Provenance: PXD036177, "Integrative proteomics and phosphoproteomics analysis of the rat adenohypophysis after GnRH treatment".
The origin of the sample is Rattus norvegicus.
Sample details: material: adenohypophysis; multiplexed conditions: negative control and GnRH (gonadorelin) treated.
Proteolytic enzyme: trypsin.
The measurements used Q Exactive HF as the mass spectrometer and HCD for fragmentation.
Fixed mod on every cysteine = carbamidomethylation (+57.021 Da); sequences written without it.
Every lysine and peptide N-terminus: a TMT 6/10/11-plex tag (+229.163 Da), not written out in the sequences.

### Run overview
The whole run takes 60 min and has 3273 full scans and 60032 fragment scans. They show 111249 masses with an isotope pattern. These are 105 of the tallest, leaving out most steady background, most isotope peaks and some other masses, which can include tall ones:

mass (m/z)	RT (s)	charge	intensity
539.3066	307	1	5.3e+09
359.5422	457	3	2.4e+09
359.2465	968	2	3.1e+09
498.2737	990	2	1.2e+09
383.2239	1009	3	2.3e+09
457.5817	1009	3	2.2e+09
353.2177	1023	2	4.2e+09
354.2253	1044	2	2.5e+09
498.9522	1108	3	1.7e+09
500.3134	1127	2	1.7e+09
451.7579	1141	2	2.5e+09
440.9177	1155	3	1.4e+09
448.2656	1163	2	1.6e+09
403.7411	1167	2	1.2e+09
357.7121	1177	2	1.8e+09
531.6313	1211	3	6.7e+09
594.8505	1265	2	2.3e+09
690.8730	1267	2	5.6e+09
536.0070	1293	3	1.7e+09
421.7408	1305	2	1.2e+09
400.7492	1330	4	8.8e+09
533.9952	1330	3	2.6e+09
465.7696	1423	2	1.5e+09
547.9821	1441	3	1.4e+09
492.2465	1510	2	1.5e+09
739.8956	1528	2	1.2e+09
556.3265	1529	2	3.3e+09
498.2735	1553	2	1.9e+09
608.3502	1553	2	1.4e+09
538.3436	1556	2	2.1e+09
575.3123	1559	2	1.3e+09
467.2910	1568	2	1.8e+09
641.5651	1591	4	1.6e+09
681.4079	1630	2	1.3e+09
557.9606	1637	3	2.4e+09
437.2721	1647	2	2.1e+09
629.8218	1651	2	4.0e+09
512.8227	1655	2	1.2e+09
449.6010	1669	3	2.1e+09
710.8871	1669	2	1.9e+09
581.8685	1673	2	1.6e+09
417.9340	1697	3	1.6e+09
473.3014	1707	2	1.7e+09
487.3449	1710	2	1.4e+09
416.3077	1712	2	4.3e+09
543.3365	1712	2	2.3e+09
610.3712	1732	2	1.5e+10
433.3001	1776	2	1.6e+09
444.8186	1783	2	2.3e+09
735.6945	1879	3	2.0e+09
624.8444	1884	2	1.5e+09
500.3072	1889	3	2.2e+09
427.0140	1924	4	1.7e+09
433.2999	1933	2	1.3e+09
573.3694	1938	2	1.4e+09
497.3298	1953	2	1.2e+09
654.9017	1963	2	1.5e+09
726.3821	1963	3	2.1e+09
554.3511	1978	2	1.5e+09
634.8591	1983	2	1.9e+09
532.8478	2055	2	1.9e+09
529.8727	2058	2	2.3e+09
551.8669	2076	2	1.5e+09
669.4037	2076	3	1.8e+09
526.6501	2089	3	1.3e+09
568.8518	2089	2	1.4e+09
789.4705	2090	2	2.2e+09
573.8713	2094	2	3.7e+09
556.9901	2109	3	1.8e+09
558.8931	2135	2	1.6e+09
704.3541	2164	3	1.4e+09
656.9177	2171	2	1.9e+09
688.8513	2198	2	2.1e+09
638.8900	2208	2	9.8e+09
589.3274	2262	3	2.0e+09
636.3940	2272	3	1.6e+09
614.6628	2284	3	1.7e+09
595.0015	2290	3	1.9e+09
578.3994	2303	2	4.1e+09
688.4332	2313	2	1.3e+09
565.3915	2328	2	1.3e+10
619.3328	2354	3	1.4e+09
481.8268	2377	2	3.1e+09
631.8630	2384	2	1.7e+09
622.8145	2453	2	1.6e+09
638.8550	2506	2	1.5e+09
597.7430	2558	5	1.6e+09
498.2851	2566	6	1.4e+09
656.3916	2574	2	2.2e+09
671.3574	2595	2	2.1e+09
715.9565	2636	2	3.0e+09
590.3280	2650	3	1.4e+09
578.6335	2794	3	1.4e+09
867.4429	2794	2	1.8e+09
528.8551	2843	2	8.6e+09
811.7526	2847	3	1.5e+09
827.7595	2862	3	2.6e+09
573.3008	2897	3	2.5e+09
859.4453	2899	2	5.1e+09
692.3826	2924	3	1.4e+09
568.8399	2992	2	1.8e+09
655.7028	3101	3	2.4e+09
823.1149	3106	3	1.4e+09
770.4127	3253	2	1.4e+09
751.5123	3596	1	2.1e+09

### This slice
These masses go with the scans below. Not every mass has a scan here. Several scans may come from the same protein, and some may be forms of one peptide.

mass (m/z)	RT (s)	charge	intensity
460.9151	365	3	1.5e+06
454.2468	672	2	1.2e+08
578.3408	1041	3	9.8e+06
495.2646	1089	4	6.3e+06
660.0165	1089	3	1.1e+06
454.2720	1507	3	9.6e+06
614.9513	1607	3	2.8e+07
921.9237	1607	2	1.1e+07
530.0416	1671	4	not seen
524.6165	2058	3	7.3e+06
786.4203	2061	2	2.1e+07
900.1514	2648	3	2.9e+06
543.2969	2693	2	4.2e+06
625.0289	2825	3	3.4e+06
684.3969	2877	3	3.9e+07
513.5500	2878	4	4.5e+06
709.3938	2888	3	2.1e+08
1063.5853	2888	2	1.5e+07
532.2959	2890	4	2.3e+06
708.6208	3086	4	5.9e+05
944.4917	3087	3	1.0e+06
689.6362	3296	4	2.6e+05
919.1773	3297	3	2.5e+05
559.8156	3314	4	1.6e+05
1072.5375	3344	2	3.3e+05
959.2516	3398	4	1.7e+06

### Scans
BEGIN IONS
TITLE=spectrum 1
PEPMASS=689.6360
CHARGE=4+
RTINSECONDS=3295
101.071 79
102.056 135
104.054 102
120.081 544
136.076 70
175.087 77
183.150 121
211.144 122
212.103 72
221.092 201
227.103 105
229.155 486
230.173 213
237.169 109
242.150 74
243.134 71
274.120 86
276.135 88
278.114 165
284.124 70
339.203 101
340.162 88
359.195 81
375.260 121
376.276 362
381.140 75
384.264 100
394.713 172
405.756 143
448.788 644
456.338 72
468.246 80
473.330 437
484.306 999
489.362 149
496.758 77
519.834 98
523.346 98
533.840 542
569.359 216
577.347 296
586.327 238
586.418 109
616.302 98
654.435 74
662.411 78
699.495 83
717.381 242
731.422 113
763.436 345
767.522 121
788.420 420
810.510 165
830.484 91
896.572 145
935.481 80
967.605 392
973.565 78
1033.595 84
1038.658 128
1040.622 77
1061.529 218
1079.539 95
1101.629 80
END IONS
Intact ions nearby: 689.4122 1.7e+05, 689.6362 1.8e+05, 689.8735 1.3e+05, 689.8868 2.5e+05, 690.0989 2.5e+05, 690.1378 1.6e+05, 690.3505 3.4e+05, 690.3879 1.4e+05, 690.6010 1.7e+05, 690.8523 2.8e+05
Fragment ions:
ion	m/z
y2 +PL	229.155
y3 +K	586.418
y4 +L	699.495
y7 +PNQ	1038.658
y7++	519.834
b5	717.381
b6 +A	788.420
b7 +F	935.481
b9 +GS	1079.539
y2-H2O	211.144
y13-NH3++	830.484
b9-H2O	1061.529
internal AAV	242.150
internal AFG	276.135
internal EGP	284.124
internal PNQ	340.162
immonium Q	101.071
immonium E	102.056
immonium M	104.054
immonium F	120.081
Assignment: DAAVMAFGSILEGPEPNQLKPL
Reliability: strong
Source protein: Importin subunit beta-1 (Kpnb1, P52296)

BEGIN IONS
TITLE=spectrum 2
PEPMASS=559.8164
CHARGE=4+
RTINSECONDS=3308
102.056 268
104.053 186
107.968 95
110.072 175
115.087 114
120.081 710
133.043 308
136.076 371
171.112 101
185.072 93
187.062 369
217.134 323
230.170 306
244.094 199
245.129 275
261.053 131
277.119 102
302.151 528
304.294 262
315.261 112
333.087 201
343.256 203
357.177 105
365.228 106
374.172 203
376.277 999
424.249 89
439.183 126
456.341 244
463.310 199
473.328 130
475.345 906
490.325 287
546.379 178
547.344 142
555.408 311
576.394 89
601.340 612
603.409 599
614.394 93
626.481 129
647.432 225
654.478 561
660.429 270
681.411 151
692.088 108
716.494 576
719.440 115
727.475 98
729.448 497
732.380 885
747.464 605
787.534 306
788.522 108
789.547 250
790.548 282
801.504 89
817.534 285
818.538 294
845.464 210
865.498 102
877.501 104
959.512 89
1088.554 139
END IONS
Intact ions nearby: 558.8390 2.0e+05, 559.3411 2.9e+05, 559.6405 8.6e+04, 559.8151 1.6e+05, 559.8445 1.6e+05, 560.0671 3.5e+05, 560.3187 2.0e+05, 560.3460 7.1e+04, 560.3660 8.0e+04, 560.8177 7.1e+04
Fragment ions:
ion	m/z
y1 +K	376.277
y2 +V	475.345
y3 +A	546.379
y4 +T	647.432
y6 +AM(+15.99)	865.498
b1 +L	343.256
b3 +EE	601.340
b4 +M	732.380
b5 +I	845.464
b6 +N	959.512
b7 +E	1088.554
y6-CH4SO	801.504
y6-H2O++	424.249
a1	315.261
internal INE	357.177
internal EMI	374.172
immonium E	102.056
immonium M	104.053
whole tag	230.170
Assignment: LEEMINELAVAM(+15.99)TAVK
Reliability: very strong
Source protein: Transmembrane emp24 domain-containing protein 2 (Tmed2, Q63524)

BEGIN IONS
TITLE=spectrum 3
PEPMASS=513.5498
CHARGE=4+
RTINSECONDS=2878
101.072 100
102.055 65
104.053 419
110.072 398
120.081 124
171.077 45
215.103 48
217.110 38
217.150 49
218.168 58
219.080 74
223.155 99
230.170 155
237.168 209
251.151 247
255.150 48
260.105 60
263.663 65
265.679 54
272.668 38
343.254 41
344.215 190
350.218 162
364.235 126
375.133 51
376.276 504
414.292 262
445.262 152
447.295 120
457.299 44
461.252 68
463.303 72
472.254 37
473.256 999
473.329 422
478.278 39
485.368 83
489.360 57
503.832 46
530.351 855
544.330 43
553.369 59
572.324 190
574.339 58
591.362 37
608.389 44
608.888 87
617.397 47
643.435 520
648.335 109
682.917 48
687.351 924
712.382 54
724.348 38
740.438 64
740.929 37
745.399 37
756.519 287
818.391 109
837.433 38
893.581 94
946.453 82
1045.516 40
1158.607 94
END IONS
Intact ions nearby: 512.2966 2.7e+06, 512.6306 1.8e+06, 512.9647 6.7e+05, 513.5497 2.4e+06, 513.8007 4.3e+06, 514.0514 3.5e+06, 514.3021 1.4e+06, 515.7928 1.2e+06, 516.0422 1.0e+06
Fragment ions:
ion	m/z
y1 +K	376.276
y2 +P	473.329
y2++	237.168
y3 +G	530.351
y3++	265.679
y4 +L	643.435
y5 +L	756.519
y6 +H	893.581
y6++	447.295
y7++ +L	503.832
y8++ +V	553.369
y9++ +Q	617.397
y10++ +M	682.917
y11++ +D	740.438
b1 +N	344.215
b2 +E	473.256
b3 +V	572.324
b4 +D	687.351
b5 +M	818.391
b6 +Q	946.453
b7 +V	1045.516
b8 +L	1158.607
b9++ +H	648.335
y9-NH3++	608.888
a2	445.262
a3	544.330
internal VD	215.103
internal LH-CO	223.155
internal LH	251.151
internal MQ	260.105
internal VLH	350.218
internal LHL	364.235
internal DMQ	375.133
internal VLHL	463.303
internal QVLH	478.278
immonium Q	101.072
immonium E	102.055
immonium M	104.053
immonium H	110.072
whole tag	230.170
Assignment: NEVDMQVLHLLGPK
Reliability: very strong
Source protein: Glutamine--tRNA ligase (Qars1, Q66H61)

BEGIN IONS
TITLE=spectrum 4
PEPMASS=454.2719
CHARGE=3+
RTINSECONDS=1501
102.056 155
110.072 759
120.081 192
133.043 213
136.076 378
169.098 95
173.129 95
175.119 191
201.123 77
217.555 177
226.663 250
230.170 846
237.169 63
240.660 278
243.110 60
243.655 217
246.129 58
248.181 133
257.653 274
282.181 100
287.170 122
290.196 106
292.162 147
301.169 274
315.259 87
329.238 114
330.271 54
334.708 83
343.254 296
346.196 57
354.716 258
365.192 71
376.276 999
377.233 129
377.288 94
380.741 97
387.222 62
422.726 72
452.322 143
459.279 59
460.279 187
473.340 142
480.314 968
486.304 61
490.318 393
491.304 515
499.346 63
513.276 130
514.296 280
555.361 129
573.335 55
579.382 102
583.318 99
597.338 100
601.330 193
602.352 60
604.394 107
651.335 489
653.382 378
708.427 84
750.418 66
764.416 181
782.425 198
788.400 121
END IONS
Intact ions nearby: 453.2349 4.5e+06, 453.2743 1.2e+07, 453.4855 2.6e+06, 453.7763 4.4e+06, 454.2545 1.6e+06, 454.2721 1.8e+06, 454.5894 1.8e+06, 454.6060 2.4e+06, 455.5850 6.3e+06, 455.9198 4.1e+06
Fragment ions:
ion	m/z
y1 +K	376.276
y2 +N	490.318
y3 +Y	653.382
y4 +E	782.425
b1 +L	343.254
b2 +H	480.314
b2++	240.660
b3 +V	579.382
b3++	290.196
b4 +E	708.427
b4++	354.716
y4-H2O	764.416
a1	315.259
a2	452.322
immonium E	102.056
immonium H	110.072
immonium Y	136.076
whole tag	230.170
Assignment: LHVEYNK
Reliability: very strong
Source protein: PHD finger protein 14 (Phf14, A0A0G2K7P2)

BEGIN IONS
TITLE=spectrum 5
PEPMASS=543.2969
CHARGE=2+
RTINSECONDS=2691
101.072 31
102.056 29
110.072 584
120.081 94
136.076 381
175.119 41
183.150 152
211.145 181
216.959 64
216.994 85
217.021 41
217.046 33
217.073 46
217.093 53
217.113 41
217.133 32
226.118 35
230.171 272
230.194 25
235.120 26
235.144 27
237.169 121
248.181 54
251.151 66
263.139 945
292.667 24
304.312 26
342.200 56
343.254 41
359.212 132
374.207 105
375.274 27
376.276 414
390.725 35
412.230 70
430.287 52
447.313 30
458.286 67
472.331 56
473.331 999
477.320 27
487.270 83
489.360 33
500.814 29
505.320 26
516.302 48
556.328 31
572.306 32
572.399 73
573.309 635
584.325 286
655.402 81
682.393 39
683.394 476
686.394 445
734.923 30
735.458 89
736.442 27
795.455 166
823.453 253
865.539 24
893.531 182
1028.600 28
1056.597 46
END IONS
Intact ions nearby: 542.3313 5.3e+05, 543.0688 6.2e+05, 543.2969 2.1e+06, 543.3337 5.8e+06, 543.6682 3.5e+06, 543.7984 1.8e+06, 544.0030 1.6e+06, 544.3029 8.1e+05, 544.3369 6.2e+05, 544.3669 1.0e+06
Fragment ions:
ion	m/z
y2 +PF	263.139
b1 +L	343.254
b2 +D	458.286
b3 +D	573.309
b4 +I	686.394
b5 +H	823.453
b5++	412.230
a2	430.287
a5	795.455
immonium H	110.072
immonium F	120.081
whole tag	230.171
Assignment: LDDIHPF
Reliability: strong
Source protein: GTP-binding protein 4 (Gtpbp4, Q99P77)

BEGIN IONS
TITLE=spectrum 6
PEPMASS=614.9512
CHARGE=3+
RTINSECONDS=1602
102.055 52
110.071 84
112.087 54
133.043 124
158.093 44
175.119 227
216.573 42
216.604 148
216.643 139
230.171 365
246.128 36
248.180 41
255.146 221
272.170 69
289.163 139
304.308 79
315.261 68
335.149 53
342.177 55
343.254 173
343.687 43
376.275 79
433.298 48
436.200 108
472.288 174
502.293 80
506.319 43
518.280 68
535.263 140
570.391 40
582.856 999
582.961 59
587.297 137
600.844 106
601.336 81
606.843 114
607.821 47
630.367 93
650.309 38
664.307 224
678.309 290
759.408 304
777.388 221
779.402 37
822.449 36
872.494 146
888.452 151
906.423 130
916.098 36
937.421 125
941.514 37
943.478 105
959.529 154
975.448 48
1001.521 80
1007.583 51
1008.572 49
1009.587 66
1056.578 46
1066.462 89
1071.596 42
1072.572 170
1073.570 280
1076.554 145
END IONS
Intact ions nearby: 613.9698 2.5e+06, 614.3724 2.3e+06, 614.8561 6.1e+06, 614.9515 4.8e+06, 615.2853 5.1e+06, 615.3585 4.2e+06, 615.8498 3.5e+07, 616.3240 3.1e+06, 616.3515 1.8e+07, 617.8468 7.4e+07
Fragment ions:
ion	m/z
y1 +R	175.119
y2 +C	335.149
y3 +T	436.200
y4 +V	535.263
y5 +E	664.307
y7 +CL	937.421
b4	518.280
b5 +C	678.309
b6 +V	777.388
b7 +E	906.423
b8 +C	1066.462
y1-NH3	158.093
immonium E	102.055
immonium R-NH3	112.087
immonium C(cam)	133.043
whole tag	230.171
Assignment: GSSGCVECLEVTCR
Reliability: very strong
Source protein: Glutamine--tRNA ligase (Qars1, Q66H61)

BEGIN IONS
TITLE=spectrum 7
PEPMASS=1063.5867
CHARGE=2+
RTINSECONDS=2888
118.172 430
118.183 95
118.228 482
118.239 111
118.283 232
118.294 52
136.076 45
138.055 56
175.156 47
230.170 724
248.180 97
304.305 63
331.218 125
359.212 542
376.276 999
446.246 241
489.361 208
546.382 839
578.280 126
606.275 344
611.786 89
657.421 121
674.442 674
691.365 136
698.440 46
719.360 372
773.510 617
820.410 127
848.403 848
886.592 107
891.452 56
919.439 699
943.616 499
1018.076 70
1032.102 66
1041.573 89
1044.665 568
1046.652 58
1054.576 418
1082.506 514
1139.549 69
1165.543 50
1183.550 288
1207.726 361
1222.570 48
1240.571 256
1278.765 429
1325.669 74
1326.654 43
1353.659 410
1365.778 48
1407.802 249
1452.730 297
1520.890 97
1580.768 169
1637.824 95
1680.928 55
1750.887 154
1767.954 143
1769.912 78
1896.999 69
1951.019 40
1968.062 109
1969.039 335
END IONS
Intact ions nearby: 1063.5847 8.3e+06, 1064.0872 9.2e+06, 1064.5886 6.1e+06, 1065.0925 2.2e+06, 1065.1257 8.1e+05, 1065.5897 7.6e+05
Fragment ions:
ion	m/z
y1 +K	376.276
y2 +L	489.361
y3 +G	546.382
y4 +Q	674.442
y5 +V	773.510
y6 +I	886.592
y7 +G	943.616
y8 +T	1044.665
y9 +Y	1207.726
y10 +A	1278.765
y11 +E	1407.802
y12 +L	1520.890
y13 +C	1680.928
y14 +S	1767.954
b1 +E	359.212
b2 +S	446.246
b3 +C	606.275
b4 +L	719.360
b5 +E	848.403
b6 +A	919.439
b7 +Y	1082.506
b8 +T	1183.550
b9 +G	1240.571
b10 +I	1353.659
b11 +V	1452.730
b14 +QGL	1750.887
y4-NH3	657.421
b8-H2O	1165.543
b9-H2O	1222.570
a1	331.218
a3	578.280
a4	691.365
a5	820.410
a10	1325.669
precursor-H2O++	1054.576
immonium Y	136.076
whole tag	230.170
Assignment: ESCLEAYTGIVQGLK
Reliability: very strong
Source protein: Importin subunit beta-1 (Kpnb1, P52296)

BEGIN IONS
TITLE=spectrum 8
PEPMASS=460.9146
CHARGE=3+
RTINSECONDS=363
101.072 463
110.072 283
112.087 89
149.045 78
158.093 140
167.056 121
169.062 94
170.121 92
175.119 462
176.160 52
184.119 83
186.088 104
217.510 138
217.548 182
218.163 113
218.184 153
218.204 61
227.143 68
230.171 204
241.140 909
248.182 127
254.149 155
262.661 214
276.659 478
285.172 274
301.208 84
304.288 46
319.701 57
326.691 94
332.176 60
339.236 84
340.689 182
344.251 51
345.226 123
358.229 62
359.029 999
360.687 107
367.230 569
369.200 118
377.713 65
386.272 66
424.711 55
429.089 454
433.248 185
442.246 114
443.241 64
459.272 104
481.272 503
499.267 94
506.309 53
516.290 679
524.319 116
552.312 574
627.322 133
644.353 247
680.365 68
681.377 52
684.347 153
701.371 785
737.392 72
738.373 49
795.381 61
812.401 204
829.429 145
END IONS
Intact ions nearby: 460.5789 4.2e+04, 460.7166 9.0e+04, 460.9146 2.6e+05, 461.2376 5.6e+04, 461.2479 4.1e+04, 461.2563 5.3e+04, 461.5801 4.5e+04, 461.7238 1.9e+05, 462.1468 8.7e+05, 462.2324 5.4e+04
Fragment ions:
ion	m/z
y1 +R	175.119
y3 +GL	345.226
y4 +N	459.272
y5 +G	516.290
y6 +Q	644.353
y7 +G	701.371
y8 +Q	829.429
b1 +H	367.230
b1++	184.119
b2 +N	481.272
b2++	241.140
b3 +A	552.312
b3++	276.659
b4 +Q	680.365
b4++	340.689
b5 +G	737.392
b5++	369.200
y1-NH3	158.093
y4-NH3	442.246
y5-NH3	499.267
y6-NH3	627.322
y7-NH3	684.347
y8-NH3	812.401
b4-NH3++	332.176
b5-NH3++	360.687
b6-NH3++	424.711
a1	339.236
a3	524.319
internal NA	186.088
immonium Q	101.072
immonium H	110.072
immonium R-NH3	112.087
whole tag	230.171
Assignment: HNAQGQGNGLR
Reliability: very strong
Source protein: Protein phosphatase 1A (Ppm1a, P20650)

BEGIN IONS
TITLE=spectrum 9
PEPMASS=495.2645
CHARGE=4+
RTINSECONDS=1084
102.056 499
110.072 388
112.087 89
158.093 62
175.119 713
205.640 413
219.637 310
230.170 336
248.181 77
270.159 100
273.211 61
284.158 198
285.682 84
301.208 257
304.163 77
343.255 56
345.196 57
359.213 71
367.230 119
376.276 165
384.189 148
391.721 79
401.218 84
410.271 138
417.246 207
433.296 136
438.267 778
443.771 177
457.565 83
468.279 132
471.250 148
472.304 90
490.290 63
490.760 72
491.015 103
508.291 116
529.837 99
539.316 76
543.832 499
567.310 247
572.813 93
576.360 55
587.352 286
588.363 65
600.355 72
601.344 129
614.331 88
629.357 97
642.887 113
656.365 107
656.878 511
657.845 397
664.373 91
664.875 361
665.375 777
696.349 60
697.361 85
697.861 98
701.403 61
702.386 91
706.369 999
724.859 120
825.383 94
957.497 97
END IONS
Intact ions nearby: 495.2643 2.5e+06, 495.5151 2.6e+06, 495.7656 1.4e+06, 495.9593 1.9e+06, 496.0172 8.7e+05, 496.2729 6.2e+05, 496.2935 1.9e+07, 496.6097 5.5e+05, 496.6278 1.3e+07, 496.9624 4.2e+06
Fragment ions:
ion	m/z
y1 +R	175.119
y2 +E	304.163
y3 +L	417.246
y5 +GI	587.352
y6 +D	702.386
y9 +PSA	957.497
y11++ +NR	614.331
y12++ +S	657.845
y13++ +P	706.369
y13+++	471.250
b1 +A	301.208
b2 +H	438.267
b2++	219.637
b3 +E	567.310
b3++	284.158
b11++	696.349
b12++ +G	724.859
y1-NH3	158.093
y13-H2O++	697.361
y13-NH3++	697.861
a1	273.211
a2	410.271
a3	539.316
precursor-H2O++++	490.760
immonium E	102.056
immonium H	110.072
immonium R-NH3	112.087
whole tag	230.170
precursor-H2O++++ 13C	491.015
Assignment: AHEPSNRPSADGILER
Reliability: very strong
Source protein: Mixed lineage kinase domain-like protein (Mlkl, A6IZ87)

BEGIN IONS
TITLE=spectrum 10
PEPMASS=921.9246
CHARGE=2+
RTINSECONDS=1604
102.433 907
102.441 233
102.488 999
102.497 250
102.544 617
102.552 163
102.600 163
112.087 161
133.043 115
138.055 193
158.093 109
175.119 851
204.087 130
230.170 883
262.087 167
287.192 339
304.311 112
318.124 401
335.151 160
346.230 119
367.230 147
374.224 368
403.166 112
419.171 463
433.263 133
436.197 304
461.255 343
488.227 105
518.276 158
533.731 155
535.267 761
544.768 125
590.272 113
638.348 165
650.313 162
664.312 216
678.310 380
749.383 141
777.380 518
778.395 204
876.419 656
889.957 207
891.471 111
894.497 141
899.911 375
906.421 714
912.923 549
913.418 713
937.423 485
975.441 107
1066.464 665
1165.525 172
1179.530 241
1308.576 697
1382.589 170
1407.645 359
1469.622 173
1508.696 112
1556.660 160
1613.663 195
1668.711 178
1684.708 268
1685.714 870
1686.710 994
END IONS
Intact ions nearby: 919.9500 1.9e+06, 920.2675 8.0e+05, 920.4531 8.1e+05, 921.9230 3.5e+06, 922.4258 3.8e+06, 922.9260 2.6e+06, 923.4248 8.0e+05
The same neutral mass as scan 6, in a different charge state and at about the same time. The peaks in common include scan 6's b7, b8, y1, y2, y3, y4, y5 and y7.
Fragment ions:
ion	m/z
y1 +R	175.119
y2 +C	335.151
y3 +T	436.197
y4 +V	535.267
y5 +E	664.312
y7 +CL	937.423
y8++ +E	533.731
y9 +V	1165.525
y11 +GC	1382.589
y12 +S	1469.622
y13 +S	1556.660
b1 +G	287.192
b2 +S	374.224
b3 +S	461.255
b4 +G	518.276
b5 +C	678.310
b6 +V	777.380
b7 +E	906.421
b8 +C	1066.464
b9 +L	1179.530
b10 +E	1308.576
b11 +V	1407.645
b12 +T	1508.696
b13 +C	1668.711
y1-NH3	158.093
y2-NH3	318.124
y3-NH3	419.171
a2	346.230
a3	433.263
a5	650.313
a6	749.383
precursor-H2O++	912.923
precursor-NH3++	913.418
internal TC	262.087
internal ECL	403.166
immonium R-NH3	112.087
immonium C(cam)	133.043
whole tag	230.170
Assignment: GSSGCVECLEVTCR
Reliability: very strong
Source protein: Glutamine--tRNA ligase (Qars1, Q66H61)

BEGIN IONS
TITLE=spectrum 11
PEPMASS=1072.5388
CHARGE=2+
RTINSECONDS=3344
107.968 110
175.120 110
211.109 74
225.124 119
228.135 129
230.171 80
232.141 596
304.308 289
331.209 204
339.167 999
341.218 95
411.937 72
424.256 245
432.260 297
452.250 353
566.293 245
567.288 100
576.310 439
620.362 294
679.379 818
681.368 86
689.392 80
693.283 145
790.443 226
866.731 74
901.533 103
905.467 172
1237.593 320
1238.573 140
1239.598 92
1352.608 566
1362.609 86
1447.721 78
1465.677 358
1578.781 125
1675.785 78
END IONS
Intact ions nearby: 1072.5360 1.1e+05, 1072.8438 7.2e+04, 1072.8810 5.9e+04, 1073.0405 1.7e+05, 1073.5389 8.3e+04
Fragment ions: no ion series assigned
Assignment: no confident match

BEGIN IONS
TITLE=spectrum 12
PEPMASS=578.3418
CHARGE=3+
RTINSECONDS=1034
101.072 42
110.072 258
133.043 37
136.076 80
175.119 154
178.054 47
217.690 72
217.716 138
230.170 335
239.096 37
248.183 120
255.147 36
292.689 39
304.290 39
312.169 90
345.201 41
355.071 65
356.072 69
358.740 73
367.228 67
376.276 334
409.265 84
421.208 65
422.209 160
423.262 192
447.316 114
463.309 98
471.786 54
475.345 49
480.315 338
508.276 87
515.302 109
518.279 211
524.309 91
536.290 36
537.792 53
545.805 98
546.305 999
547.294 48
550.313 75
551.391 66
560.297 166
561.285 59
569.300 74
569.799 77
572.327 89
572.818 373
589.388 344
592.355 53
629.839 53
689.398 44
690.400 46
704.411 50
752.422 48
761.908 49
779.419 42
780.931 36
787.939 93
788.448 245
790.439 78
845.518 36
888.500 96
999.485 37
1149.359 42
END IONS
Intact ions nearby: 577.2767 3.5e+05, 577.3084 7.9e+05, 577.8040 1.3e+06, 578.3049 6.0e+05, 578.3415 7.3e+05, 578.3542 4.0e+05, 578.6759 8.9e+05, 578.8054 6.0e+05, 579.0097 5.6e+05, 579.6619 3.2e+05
Fragment ions:
ion	m/z
y1 +K	376.276
y2 +V	475.345
y3 +N	589.388
y4 +N(+0.98)	704.411
y6 +PS	888.500
b2++ +KE	358.740
b3 +E	845.518
b3++	423.262
b4++ +P	471.786
b5++ +S	515.302
b6++ +N(+0.98)	572.818
b7++ +N	629.839
whole tag	230.170
Assignment: KEEPSN(+0.98)NVK
Reliability: very strong
Source protein: Importin subunit beta-1 (Kpnb1, P52296)

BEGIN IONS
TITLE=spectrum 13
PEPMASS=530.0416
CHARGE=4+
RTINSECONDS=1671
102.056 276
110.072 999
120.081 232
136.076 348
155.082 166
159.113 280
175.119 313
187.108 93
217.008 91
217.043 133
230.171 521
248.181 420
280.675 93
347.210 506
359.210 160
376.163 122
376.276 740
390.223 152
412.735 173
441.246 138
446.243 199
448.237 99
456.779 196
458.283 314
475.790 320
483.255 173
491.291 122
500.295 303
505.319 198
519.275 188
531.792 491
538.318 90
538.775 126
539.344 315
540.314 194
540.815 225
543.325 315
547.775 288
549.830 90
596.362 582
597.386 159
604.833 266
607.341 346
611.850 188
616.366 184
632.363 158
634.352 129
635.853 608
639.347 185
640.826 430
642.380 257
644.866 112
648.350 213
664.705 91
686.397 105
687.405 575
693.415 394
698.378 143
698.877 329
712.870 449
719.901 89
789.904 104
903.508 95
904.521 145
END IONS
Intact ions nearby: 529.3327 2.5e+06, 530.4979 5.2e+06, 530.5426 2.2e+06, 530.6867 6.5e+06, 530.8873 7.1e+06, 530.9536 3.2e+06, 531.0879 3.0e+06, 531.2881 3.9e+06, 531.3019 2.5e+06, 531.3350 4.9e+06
Fragment ions:
ion	m/z
y1 +K	376.276
y2 +Y	539.344
y3 +G	596.362
y4 +P	693.415
y4++	347.210
b2 +TD	446.243
b4++ +FK	475.790
b5++ +E	540.314
b6++ +E	604.833
b7++ +S	648.350
b8++ +E	712.870
b10++ +PG	789.904
b7-H2O++	639.347
immonium E	102.056
immonium F	120.081
immonium Y	136.076
whole tag	230.171
b5++ 13C	540.815
Assignment: TDFKEESEPGYK
Reliability: very strong
Source protein: Glutamine--tRNA ligase (Qars1, Q66H61)

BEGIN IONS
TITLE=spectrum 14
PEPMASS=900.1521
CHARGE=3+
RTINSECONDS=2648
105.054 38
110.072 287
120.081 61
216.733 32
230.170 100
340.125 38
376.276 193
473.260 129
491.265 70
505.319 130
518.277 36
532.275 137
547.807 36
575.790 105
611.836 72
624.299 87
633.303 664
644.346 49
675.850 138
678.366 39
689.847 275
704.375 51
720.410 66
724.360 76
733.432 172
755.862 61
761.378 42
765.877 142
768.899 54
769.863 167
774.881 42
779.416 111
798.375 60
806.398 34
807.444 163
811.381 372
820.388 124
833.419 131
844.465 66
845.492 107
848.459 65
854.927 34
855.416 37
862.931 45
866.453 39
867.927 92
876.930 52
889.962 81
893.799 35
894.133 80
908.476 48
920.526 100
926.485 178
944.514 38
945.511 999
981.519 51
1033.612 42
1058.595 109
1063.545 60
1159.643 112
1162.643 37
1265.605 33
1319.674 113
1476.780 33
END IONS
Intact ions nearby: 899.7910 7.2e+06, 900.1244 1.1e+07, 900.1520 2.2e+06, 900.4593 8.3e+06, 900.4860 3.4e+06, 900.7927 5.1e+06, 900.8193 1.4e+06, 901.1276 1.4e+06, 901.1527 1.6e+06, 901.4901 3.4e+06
Fragment ions:
ion	m/z
y1 +K	376.276
y2 +E	505.319
y4 +SQ	720.410
y5 +S	807.444
y6 +L	920.526
y7 +L	1033.612
y8 +E	1162.643
y11 +GQE	1476.780
b4	644.346
b6 +IS	844.465
b7 +H	981.519
b7++	491.265
b8++ +L	547.807
b9++ +Q	611.836
b11++ +GQ	704.375
b12++ +E	768.899
b13++ +E	833.419
b14++ +L	889.962
immonium H	110.072
whole tag	230.170
Assignment: EGLDISHLQGQEELLSSQEK
Reliability: very strong
Source protein: Solute carrier family 12 member 2 (Slc12a2, E9PTX9)

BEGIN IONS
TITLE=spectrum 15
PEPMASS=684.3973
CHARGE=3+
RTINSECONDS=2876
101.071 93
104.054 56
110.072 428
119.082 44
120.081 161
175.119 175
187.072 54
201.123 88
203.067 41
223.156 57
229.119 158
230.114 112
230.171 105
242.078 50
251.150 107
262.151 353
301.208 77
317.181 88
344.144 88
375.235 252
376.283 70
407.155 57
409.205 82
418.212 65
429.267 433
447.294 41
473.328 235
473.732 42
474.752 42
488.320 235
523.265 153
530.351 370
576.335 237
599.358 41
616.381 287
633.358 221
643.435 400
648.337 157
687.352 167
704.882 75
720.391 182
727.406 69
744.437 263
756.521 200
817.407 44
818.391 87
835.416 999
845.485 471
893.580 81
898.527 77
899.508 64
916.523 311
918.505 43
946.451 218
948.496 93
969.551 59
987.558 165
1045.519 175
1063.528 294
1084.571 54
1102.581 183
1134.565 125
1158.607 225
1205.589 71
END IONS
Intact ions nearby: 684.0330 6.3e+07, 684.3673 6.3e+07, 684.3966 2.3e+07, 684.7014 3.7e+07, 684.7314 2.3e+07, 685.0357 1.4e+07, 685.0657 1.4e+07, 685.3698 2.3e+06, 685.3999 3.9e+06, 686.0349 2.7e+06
Same neutral mass as scan 3, in a different charge state and at about the same time. The peaks in common include scan 3's b8, b9++, y2, y3, y4, y5, y6 and y6++.
Fragment ions:
ion	m/z
y2 +PK	473.328
y3 +G	530.351
y4 +L	643.435
y5 +L	756.521
y6 +H	893.580
y6++	447.294
b4	687.352
b5 +M	818.391
b6 +Q	946.451
b7 +V	1045.519
b8 +L	1158.607
b9++ +H	648.337
b10++ +L	704.882
y13-H2O++	845.485
internal EVD	344.144
immonium Q	101.071
immonium M	104.054
immonium H	110.072
whole tag	230.171
Assignment: NEVDMQVLHLLGPK
Reliability: very strong
Source protein: Glutamine--tRNA ligase (Qars1, Q66H61)

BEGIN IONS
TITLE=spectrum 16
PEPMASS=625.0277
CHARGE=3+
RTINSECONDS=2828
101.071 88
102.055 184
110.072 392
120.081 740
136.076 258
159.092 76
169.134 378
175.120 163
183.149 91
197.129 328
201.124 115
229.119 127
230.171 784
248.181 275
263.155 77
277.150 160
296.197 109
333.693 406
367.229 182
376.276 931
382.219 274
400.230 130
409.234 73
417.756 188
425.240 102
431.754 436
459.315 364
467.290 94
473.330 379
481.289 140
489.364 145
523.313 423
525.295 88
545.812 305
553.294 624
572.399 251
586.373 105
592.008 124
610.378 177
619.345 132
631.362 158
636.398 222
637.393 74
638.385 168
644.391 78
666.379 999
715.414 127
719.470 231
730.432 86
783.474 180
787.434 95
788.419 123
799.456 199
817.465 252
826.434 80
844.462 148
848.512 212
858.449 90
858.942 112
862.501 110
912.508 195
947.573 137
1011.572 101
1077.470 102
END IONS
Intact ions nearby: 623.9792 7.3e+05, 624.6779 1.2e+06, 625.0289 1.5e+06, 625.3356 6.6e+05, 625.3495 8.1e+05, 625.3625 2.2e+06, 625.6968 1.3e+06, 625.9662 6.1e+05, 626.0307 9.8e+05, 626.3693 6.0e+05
Fragment ions:
ion	m/z
y1 +K	376.276
y2 +M(+15.99)	523.313
y3 +L	636.398
y5 +EF	912.508
y6 +V	1011.572
b3 +EGH	553.294
b3++	277.150
b4 +L	666.379
b4++	333.693
b5++ +P	382.219
b6 +V	862.501
b6++	431.754
b7++ +V	481.289
b8++ +E	545.812
b9++ +F	619.345
y2-CH4SO	459.315
y3-CH4SO	572.399
y4-CH4SO	719.470
y5-CH4SO	848.512
y6-CH4SO	947.573
a3	525.295
a4	638.385
internal PV-CO	169.134
internal PV	197.129
internal VE-CO	201.124
internal VE	229.119
internal PVV	296.197
internal PVVE	425.240
immonium E	102.055
immonium H	110.072
immonium F	120.081
whole tag	230.171
Assignment: EGHLPVVEFLM(+15.99)K
Reliability: very strong
Source protein: Cyclin-dependent kinase 4 inhibitor C (Cdkn2c, Q8R5G4)

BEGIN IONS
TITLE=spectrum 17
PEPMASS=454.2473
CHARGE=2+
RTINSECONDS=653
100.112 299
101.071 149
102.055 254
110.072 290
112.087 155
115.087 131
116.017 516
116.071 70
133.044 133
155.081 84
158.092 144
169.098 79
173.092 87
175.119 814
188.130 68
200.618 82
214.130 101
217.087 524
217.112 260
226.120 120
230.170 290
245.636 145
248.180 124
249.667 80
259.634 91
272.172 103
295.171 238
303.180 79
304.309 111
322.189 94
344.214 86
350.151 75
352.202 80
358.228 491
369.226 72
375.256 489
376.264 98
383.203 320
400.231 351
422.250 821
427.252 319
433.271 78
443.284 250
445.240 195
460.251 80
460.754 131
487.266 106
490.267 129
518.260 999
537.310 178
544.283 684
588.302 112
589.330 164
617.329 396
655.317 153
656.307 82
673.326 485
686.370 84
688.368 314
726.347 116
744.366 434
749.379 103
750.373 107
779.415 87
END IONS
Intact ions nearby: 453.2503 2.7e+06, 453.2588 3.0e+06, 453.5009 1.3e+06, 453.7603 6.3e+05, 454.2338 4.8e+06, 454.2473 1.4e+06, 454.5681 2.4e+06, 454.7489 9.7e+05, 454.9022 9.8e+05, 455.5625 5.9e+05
Fragment ions: no ion series assigned
Assignment: no peptide assigned
Several fragments fit a peptide of similar m/z: QCVAEGSPQR/3 at m/z 454.23, with y1 175.119, y2 303.180, y3 400.231, b2 518.260, y5 544.283, b3 617.329, y6 673.326, b4 688.368, y7 744.366

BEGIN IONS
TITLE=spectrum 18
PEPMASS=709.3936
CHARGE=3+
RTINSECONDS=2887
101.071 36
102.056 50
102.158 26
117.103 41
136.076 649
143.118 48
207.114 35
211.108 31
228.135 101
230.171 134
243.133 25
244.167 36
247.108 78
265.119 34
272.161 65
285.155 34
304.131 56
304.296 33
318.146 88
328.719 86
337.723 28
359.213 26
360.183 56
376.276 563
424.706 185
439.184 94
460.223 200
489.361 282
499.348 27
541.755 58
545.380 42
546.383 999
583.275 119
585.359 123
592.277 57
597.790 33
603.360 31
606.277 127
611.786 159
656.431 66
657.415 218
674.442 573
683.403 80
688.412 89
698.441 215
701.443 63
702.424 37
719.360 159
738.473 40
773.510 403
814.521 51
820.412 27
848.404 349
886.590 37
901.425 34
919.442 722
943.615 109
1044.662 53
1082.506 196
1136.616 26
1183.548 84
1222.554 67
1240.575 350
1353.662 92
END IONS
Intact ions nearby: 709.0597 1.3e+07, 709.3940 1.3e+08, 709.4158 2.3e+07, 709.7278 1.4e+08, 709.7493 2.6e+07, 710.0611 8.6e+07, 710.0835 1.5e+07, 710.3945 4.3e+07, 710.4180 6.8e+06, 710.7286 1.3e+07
Same neutral mass as scan 7, at another charge and at about the same time. Recurring here: that scan's y1, y2, y3, y4, y5, y6, y7 and y8.
Fragment ions:
ion	m/z
y1 +K	376.276
y2 +L	489.361
y3 +G	546.383
y4 +Q	674.442
y4++	337.723
y5 +V	773.510
y6 +I	886.590
y7 +G	943.615
y8 +T	1044.662
b1 +E	359.213
b3 +SC	606.277
b4 +L	719.360
b5 +E	848.404
b6 +A	919.442
b7 +Y	1082.506
b8 +T	1183.548
b9 +G	1240.575
b10 +I	1353.662
y4-H2O	656.431
y4-NH3	657.415
b6-H2O	901.425
b9-H2O	1222.554
a5	820.412
internal VQ	228.135
internal LE	243.133
internal YT-H2O	247.108
internal YT	265.119
internal TGI	272.161
internal VQG	285.155
immonium Q	101.071
immonium E	102.056
immonium Y	136.076
whole tag	230.171
Assignment: ESCLEAYTGIVQGLK
Reliability: very strong
Source protein: Importin subunit beta-1 (Kpnb1, P52296)

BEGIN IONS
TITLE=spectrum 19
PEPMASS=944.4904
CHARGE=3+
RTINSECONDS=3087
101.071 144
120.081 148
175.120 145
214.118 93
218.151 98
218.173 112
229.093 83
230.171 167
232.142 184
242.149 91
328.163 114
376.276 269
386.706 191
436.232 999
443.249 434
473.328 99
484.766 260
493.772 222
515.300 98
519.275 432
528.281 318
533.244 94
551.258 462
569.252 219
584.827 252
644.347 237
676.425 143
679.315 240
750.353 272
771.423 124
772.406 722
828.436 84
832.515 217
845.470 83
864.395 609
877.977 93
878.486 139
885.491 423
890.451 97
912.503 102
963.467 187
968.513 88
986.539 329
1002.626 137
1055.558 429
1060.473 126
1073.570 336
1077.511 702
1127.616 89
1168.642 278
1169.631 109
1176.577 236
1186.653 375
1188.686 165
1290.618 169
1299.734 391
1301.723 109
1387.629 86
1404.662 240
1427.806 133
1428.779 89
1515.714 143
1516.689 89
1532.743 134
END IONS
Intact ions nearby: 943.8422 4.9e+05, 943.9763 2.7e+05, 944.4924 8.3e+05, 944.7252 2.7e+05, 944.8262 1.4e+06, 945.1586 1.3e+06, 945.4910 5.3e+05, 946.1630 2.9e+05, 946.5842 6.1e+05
Fragment ions:
ion	m/z
y1 +R	175.120
y2 +G	232.142
y4 +GF	436.232
y5 +N(+0.98)	551.258
y6 +Q	679.315
y7 +A	750.353
y8 +N	864.395
y9 +V	963.467
y10 +N	1077.511
y11 +V	1176.577
y12 +N	1290.618
y13 +N	1404.662
b3 +GDL	515.300
b4 +E	644.347
b5 +Q	772.406
b6 +L	885.491
b7 +T	986.539
b8 +S	1073.570
b9 +L	1186.653
b10 +L	1299.734
b11 +Q	1427.806
y13-NH3	1387.629
b8-H2O	1055.558
b9-H2O	1168.642
b9-NH3	1169.631
internal NV	214.118
internal NN	229.093
internal QL	242.149
internal NNV	328.163
immonium Q	101.071
immonium F	120.081
whole tag	230.171
Assignment: GDLEQLTSLLQNNVNVNAQN(+0.98)GFGR
Reliability: very strong
Source protein: Cyclin-dependent kinase 4 inhibitor C (Cdkn2c, Q8R5G4)

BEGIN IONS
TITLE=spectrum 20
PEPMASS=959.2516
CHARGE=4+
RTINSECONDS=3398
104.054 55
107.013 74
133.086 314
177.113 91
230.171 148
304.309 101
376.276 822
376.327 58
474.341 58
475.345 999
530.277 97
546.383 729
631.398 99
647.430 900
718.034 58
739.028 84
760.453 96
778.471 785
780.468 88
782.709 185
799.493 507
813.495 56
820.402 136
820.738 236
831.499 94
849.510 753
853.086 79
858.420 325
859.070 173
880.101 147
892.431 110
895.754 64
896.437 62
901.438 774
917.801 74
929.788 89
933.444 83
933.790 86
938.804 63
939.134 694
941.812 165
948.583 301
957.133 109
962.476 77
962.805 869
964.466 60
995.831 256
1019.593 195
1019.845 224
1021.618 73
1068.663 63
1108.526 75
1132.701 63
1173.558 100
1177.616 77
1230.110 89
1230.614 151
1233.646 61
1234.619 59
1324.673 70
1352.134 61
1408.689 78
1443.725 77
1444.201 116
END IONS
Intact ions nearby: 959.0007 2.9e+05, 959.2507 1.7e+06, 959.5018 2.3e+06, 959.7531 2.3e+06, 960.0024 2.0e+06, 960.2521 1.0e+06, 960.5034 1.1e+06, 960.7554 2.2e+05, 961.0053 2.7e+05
Relative to scan 2, this peptide measures about 1597.74 Da heavier. Shared peaks include that scan's y1, y2, y3 and y4.
Fragment ions:
ion	m/z
y1 +K	376.276
y2 +V	475.345
y3 +A	546.383
y4 +T	647.430
y5 +M	778.471
y6 +A	849.510
y7 +V	948.583
y9 +LA	1132.701
b3 +GQD	530.277
b15+++	739.028
b16++ +M	1173.558
b16+++	782.709
b17++ +I	1230.110
b17+++	820.402
b18+++ +N	858.420
b19+++ +E	901.438
b20+++ +L	939.134
b21++ +A	1443.725
b21+++	962.805
b22+++ +V	995.831
y5-H2O	760.453
y6-H2O	831.499
immonium M	104.054
whole tag	230.171
b17+++ 13C	820.738
b17++ 13C	1230.614
Assignment: GQDM(+15.99)ETEAHQNKLEEMINELAVAMTAVK
Reliability: moderate
Competing matches: GQDMETEAHQNKLEEM(+15.99)INELAVAMTAVK (very weak)
These differ only in where the modification sits.
Source protein: Transmembrane emp24 domain-containing protein 2 (Tmed2, Q63524)

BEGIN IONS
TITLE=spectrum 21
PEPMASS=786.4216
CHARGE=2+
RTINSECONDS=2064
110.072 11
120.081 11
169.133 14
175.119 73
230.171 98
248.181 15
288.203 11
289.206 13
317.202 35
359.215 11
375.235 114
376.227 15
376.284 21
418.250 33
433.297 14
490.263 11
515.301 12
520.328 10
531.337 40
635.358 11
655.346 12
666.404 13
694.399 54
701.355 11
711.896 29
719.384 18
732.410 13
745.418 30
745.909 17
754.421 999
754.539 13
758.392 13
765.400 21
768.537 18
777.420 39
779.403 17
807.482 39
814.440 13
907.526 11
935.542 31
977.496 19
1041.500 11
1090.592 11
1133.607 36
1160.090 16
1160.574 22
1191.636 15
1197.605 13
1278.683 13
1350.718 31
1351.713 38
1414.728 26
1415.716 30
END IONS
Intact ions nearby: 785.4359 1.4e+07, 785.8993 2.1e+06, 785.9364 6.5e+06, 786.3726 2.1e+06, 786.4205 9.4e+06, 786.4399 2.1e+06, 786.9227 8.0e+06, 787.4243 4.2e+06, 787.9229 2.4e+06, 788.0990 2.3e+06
Fragment ions:
ion	m/z
y1 +R	175.119
y2 +L	288.203
y3 +S	375.235
y4 +D	490.263
y8	1041.500
b1 +S	317.202
b2 +T	418.250
b3 +L	531.337
b4 +Y	694.399
b5 +L	807.482
b6 +Q	935.542
b8 +M(+15.99)D	1197.605
y6-CH4SO	701.355
y7-CH4SO	814.440
y9-CH4SO	1090.592
y10-CH4SO	1191.636
b8-CH4SO	1133.607
a1	289.206
a4	666.404
precursor-CH4SO++	754.421
precursor-H2O++	777.420
whole tag	230.171
Assignment: STLYLQM(+15.99)DSLR
Reliability: very strong
Source protein: LOC367586 protein (LOC367586, Q5M7V3)

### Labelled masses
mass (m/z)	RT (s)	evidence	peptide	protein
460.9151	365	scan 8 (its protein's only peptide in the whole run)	HNAQGQGNGLR	Ppm1a (rests on one peptide)
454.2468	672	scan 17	no label	-
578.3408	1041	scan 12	KEEPSN(+0.98)NVK	Kpnb1
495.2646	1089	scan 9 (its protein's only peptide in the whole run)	AHEPSNRPSADGILER	Mlkl (rests on one peptide)
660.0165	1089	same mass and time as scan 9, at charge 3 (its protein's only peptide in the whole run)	AHEPSNRPSADGILER	Mlkl (rests on one peptide)
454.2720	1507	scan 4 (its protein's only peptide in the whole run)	LHVEYNK	Phf14 (rests on one peptide)
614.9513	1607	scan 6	GSSGCVECLEVTCR	Qars1
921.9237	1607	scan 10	GSSGCVECLEVTCR	Qars1
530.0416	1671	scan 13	TDFKEESEPGYK	Qars1
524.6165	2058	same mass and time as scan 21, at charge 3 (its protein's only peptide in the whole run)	STLYLQM(+15.99)DSLR	LOC367586 protein (Q5M7V3) (rests on one peptide)
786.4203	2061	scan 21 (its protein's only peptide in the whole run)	STLYLQM(+15.99)DSLR	LOC367586 protein (Q5M7V3) (rests on one peptide)
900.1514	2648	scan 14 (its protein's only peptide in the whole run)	EGLDISHLQGQEELLSSQEK	Slc12a2 (rests on one peptide)
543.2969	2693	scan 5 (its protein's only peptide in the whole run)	LDDIHPF	Gtpbp4 (rests on one peptide)
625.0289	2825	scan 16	EGHLPVVEFLM(+15.99)K	Cdkn2c
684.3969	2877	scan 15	NEVDMQVLHLLGPK	Qars1
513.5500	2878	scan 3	NEVDMQVLHLLGPK	Qars1
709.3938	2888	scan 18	ESCLEAYTGIVQGLK	Kpnb1
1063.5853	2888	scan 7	ESCLEAYTGIVQGLK	Kpnb1
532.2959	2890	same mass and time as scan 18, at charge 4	ESCLEAYTGIVQGLK	Kpnb1
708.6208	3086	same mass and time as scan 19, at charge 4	GDLEQLTSLLQNNVNVNAQN(+0.98)GFGR	Cdkn2c
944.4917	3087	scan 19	GDLEQLTSLLQNNVNVNAQN(+0.98)GFGR	Cdkn2c
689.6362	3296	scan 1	DAAVMAFGSILEGPEPNQLKPL	Kpnb1
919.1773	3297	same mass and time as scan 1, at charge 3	DAAVMAFGSILEGPEPNQLKPL	Kpnb1
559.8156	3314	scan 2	LEEMINELAVAM(+15.99)TAVK	Tmed2
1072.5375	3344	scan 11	no label	-
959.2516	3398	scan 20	GQDM(+15.99)ETEAHQNKLEEMINELAVAMTAVK (site uncertain)	Tmed2

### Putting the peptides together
- Scans 1, 7, 12 and 18: 3 peptides of Importin subunit beta-1 (Kpnb1, P52296). These scans cover residues 182-190, 383-404 and 762-776 of its 875 residues.
- Scans 2 and 20: 2 peptides of Transmembrane emp24 domain-containing protein 2 (Tmed2, Q63524). These scans cover residues 118-145 of its 201 residues.
- Scans 3, 6, 10, 13 and 15: 3 peptides of Glutamine--tRNA ligase (Qars1, Q66H61). These scans cover residues 167-180, 617-628 and 653-666 of its 775 residues.
- Scans 16 and 19: 2 peptides of Cyclin-dependent kinase 4 inhibitor C (Cdkn2c, Q8R5G4). These scans cover residues 16-39 and 113-124 of its 168 residues.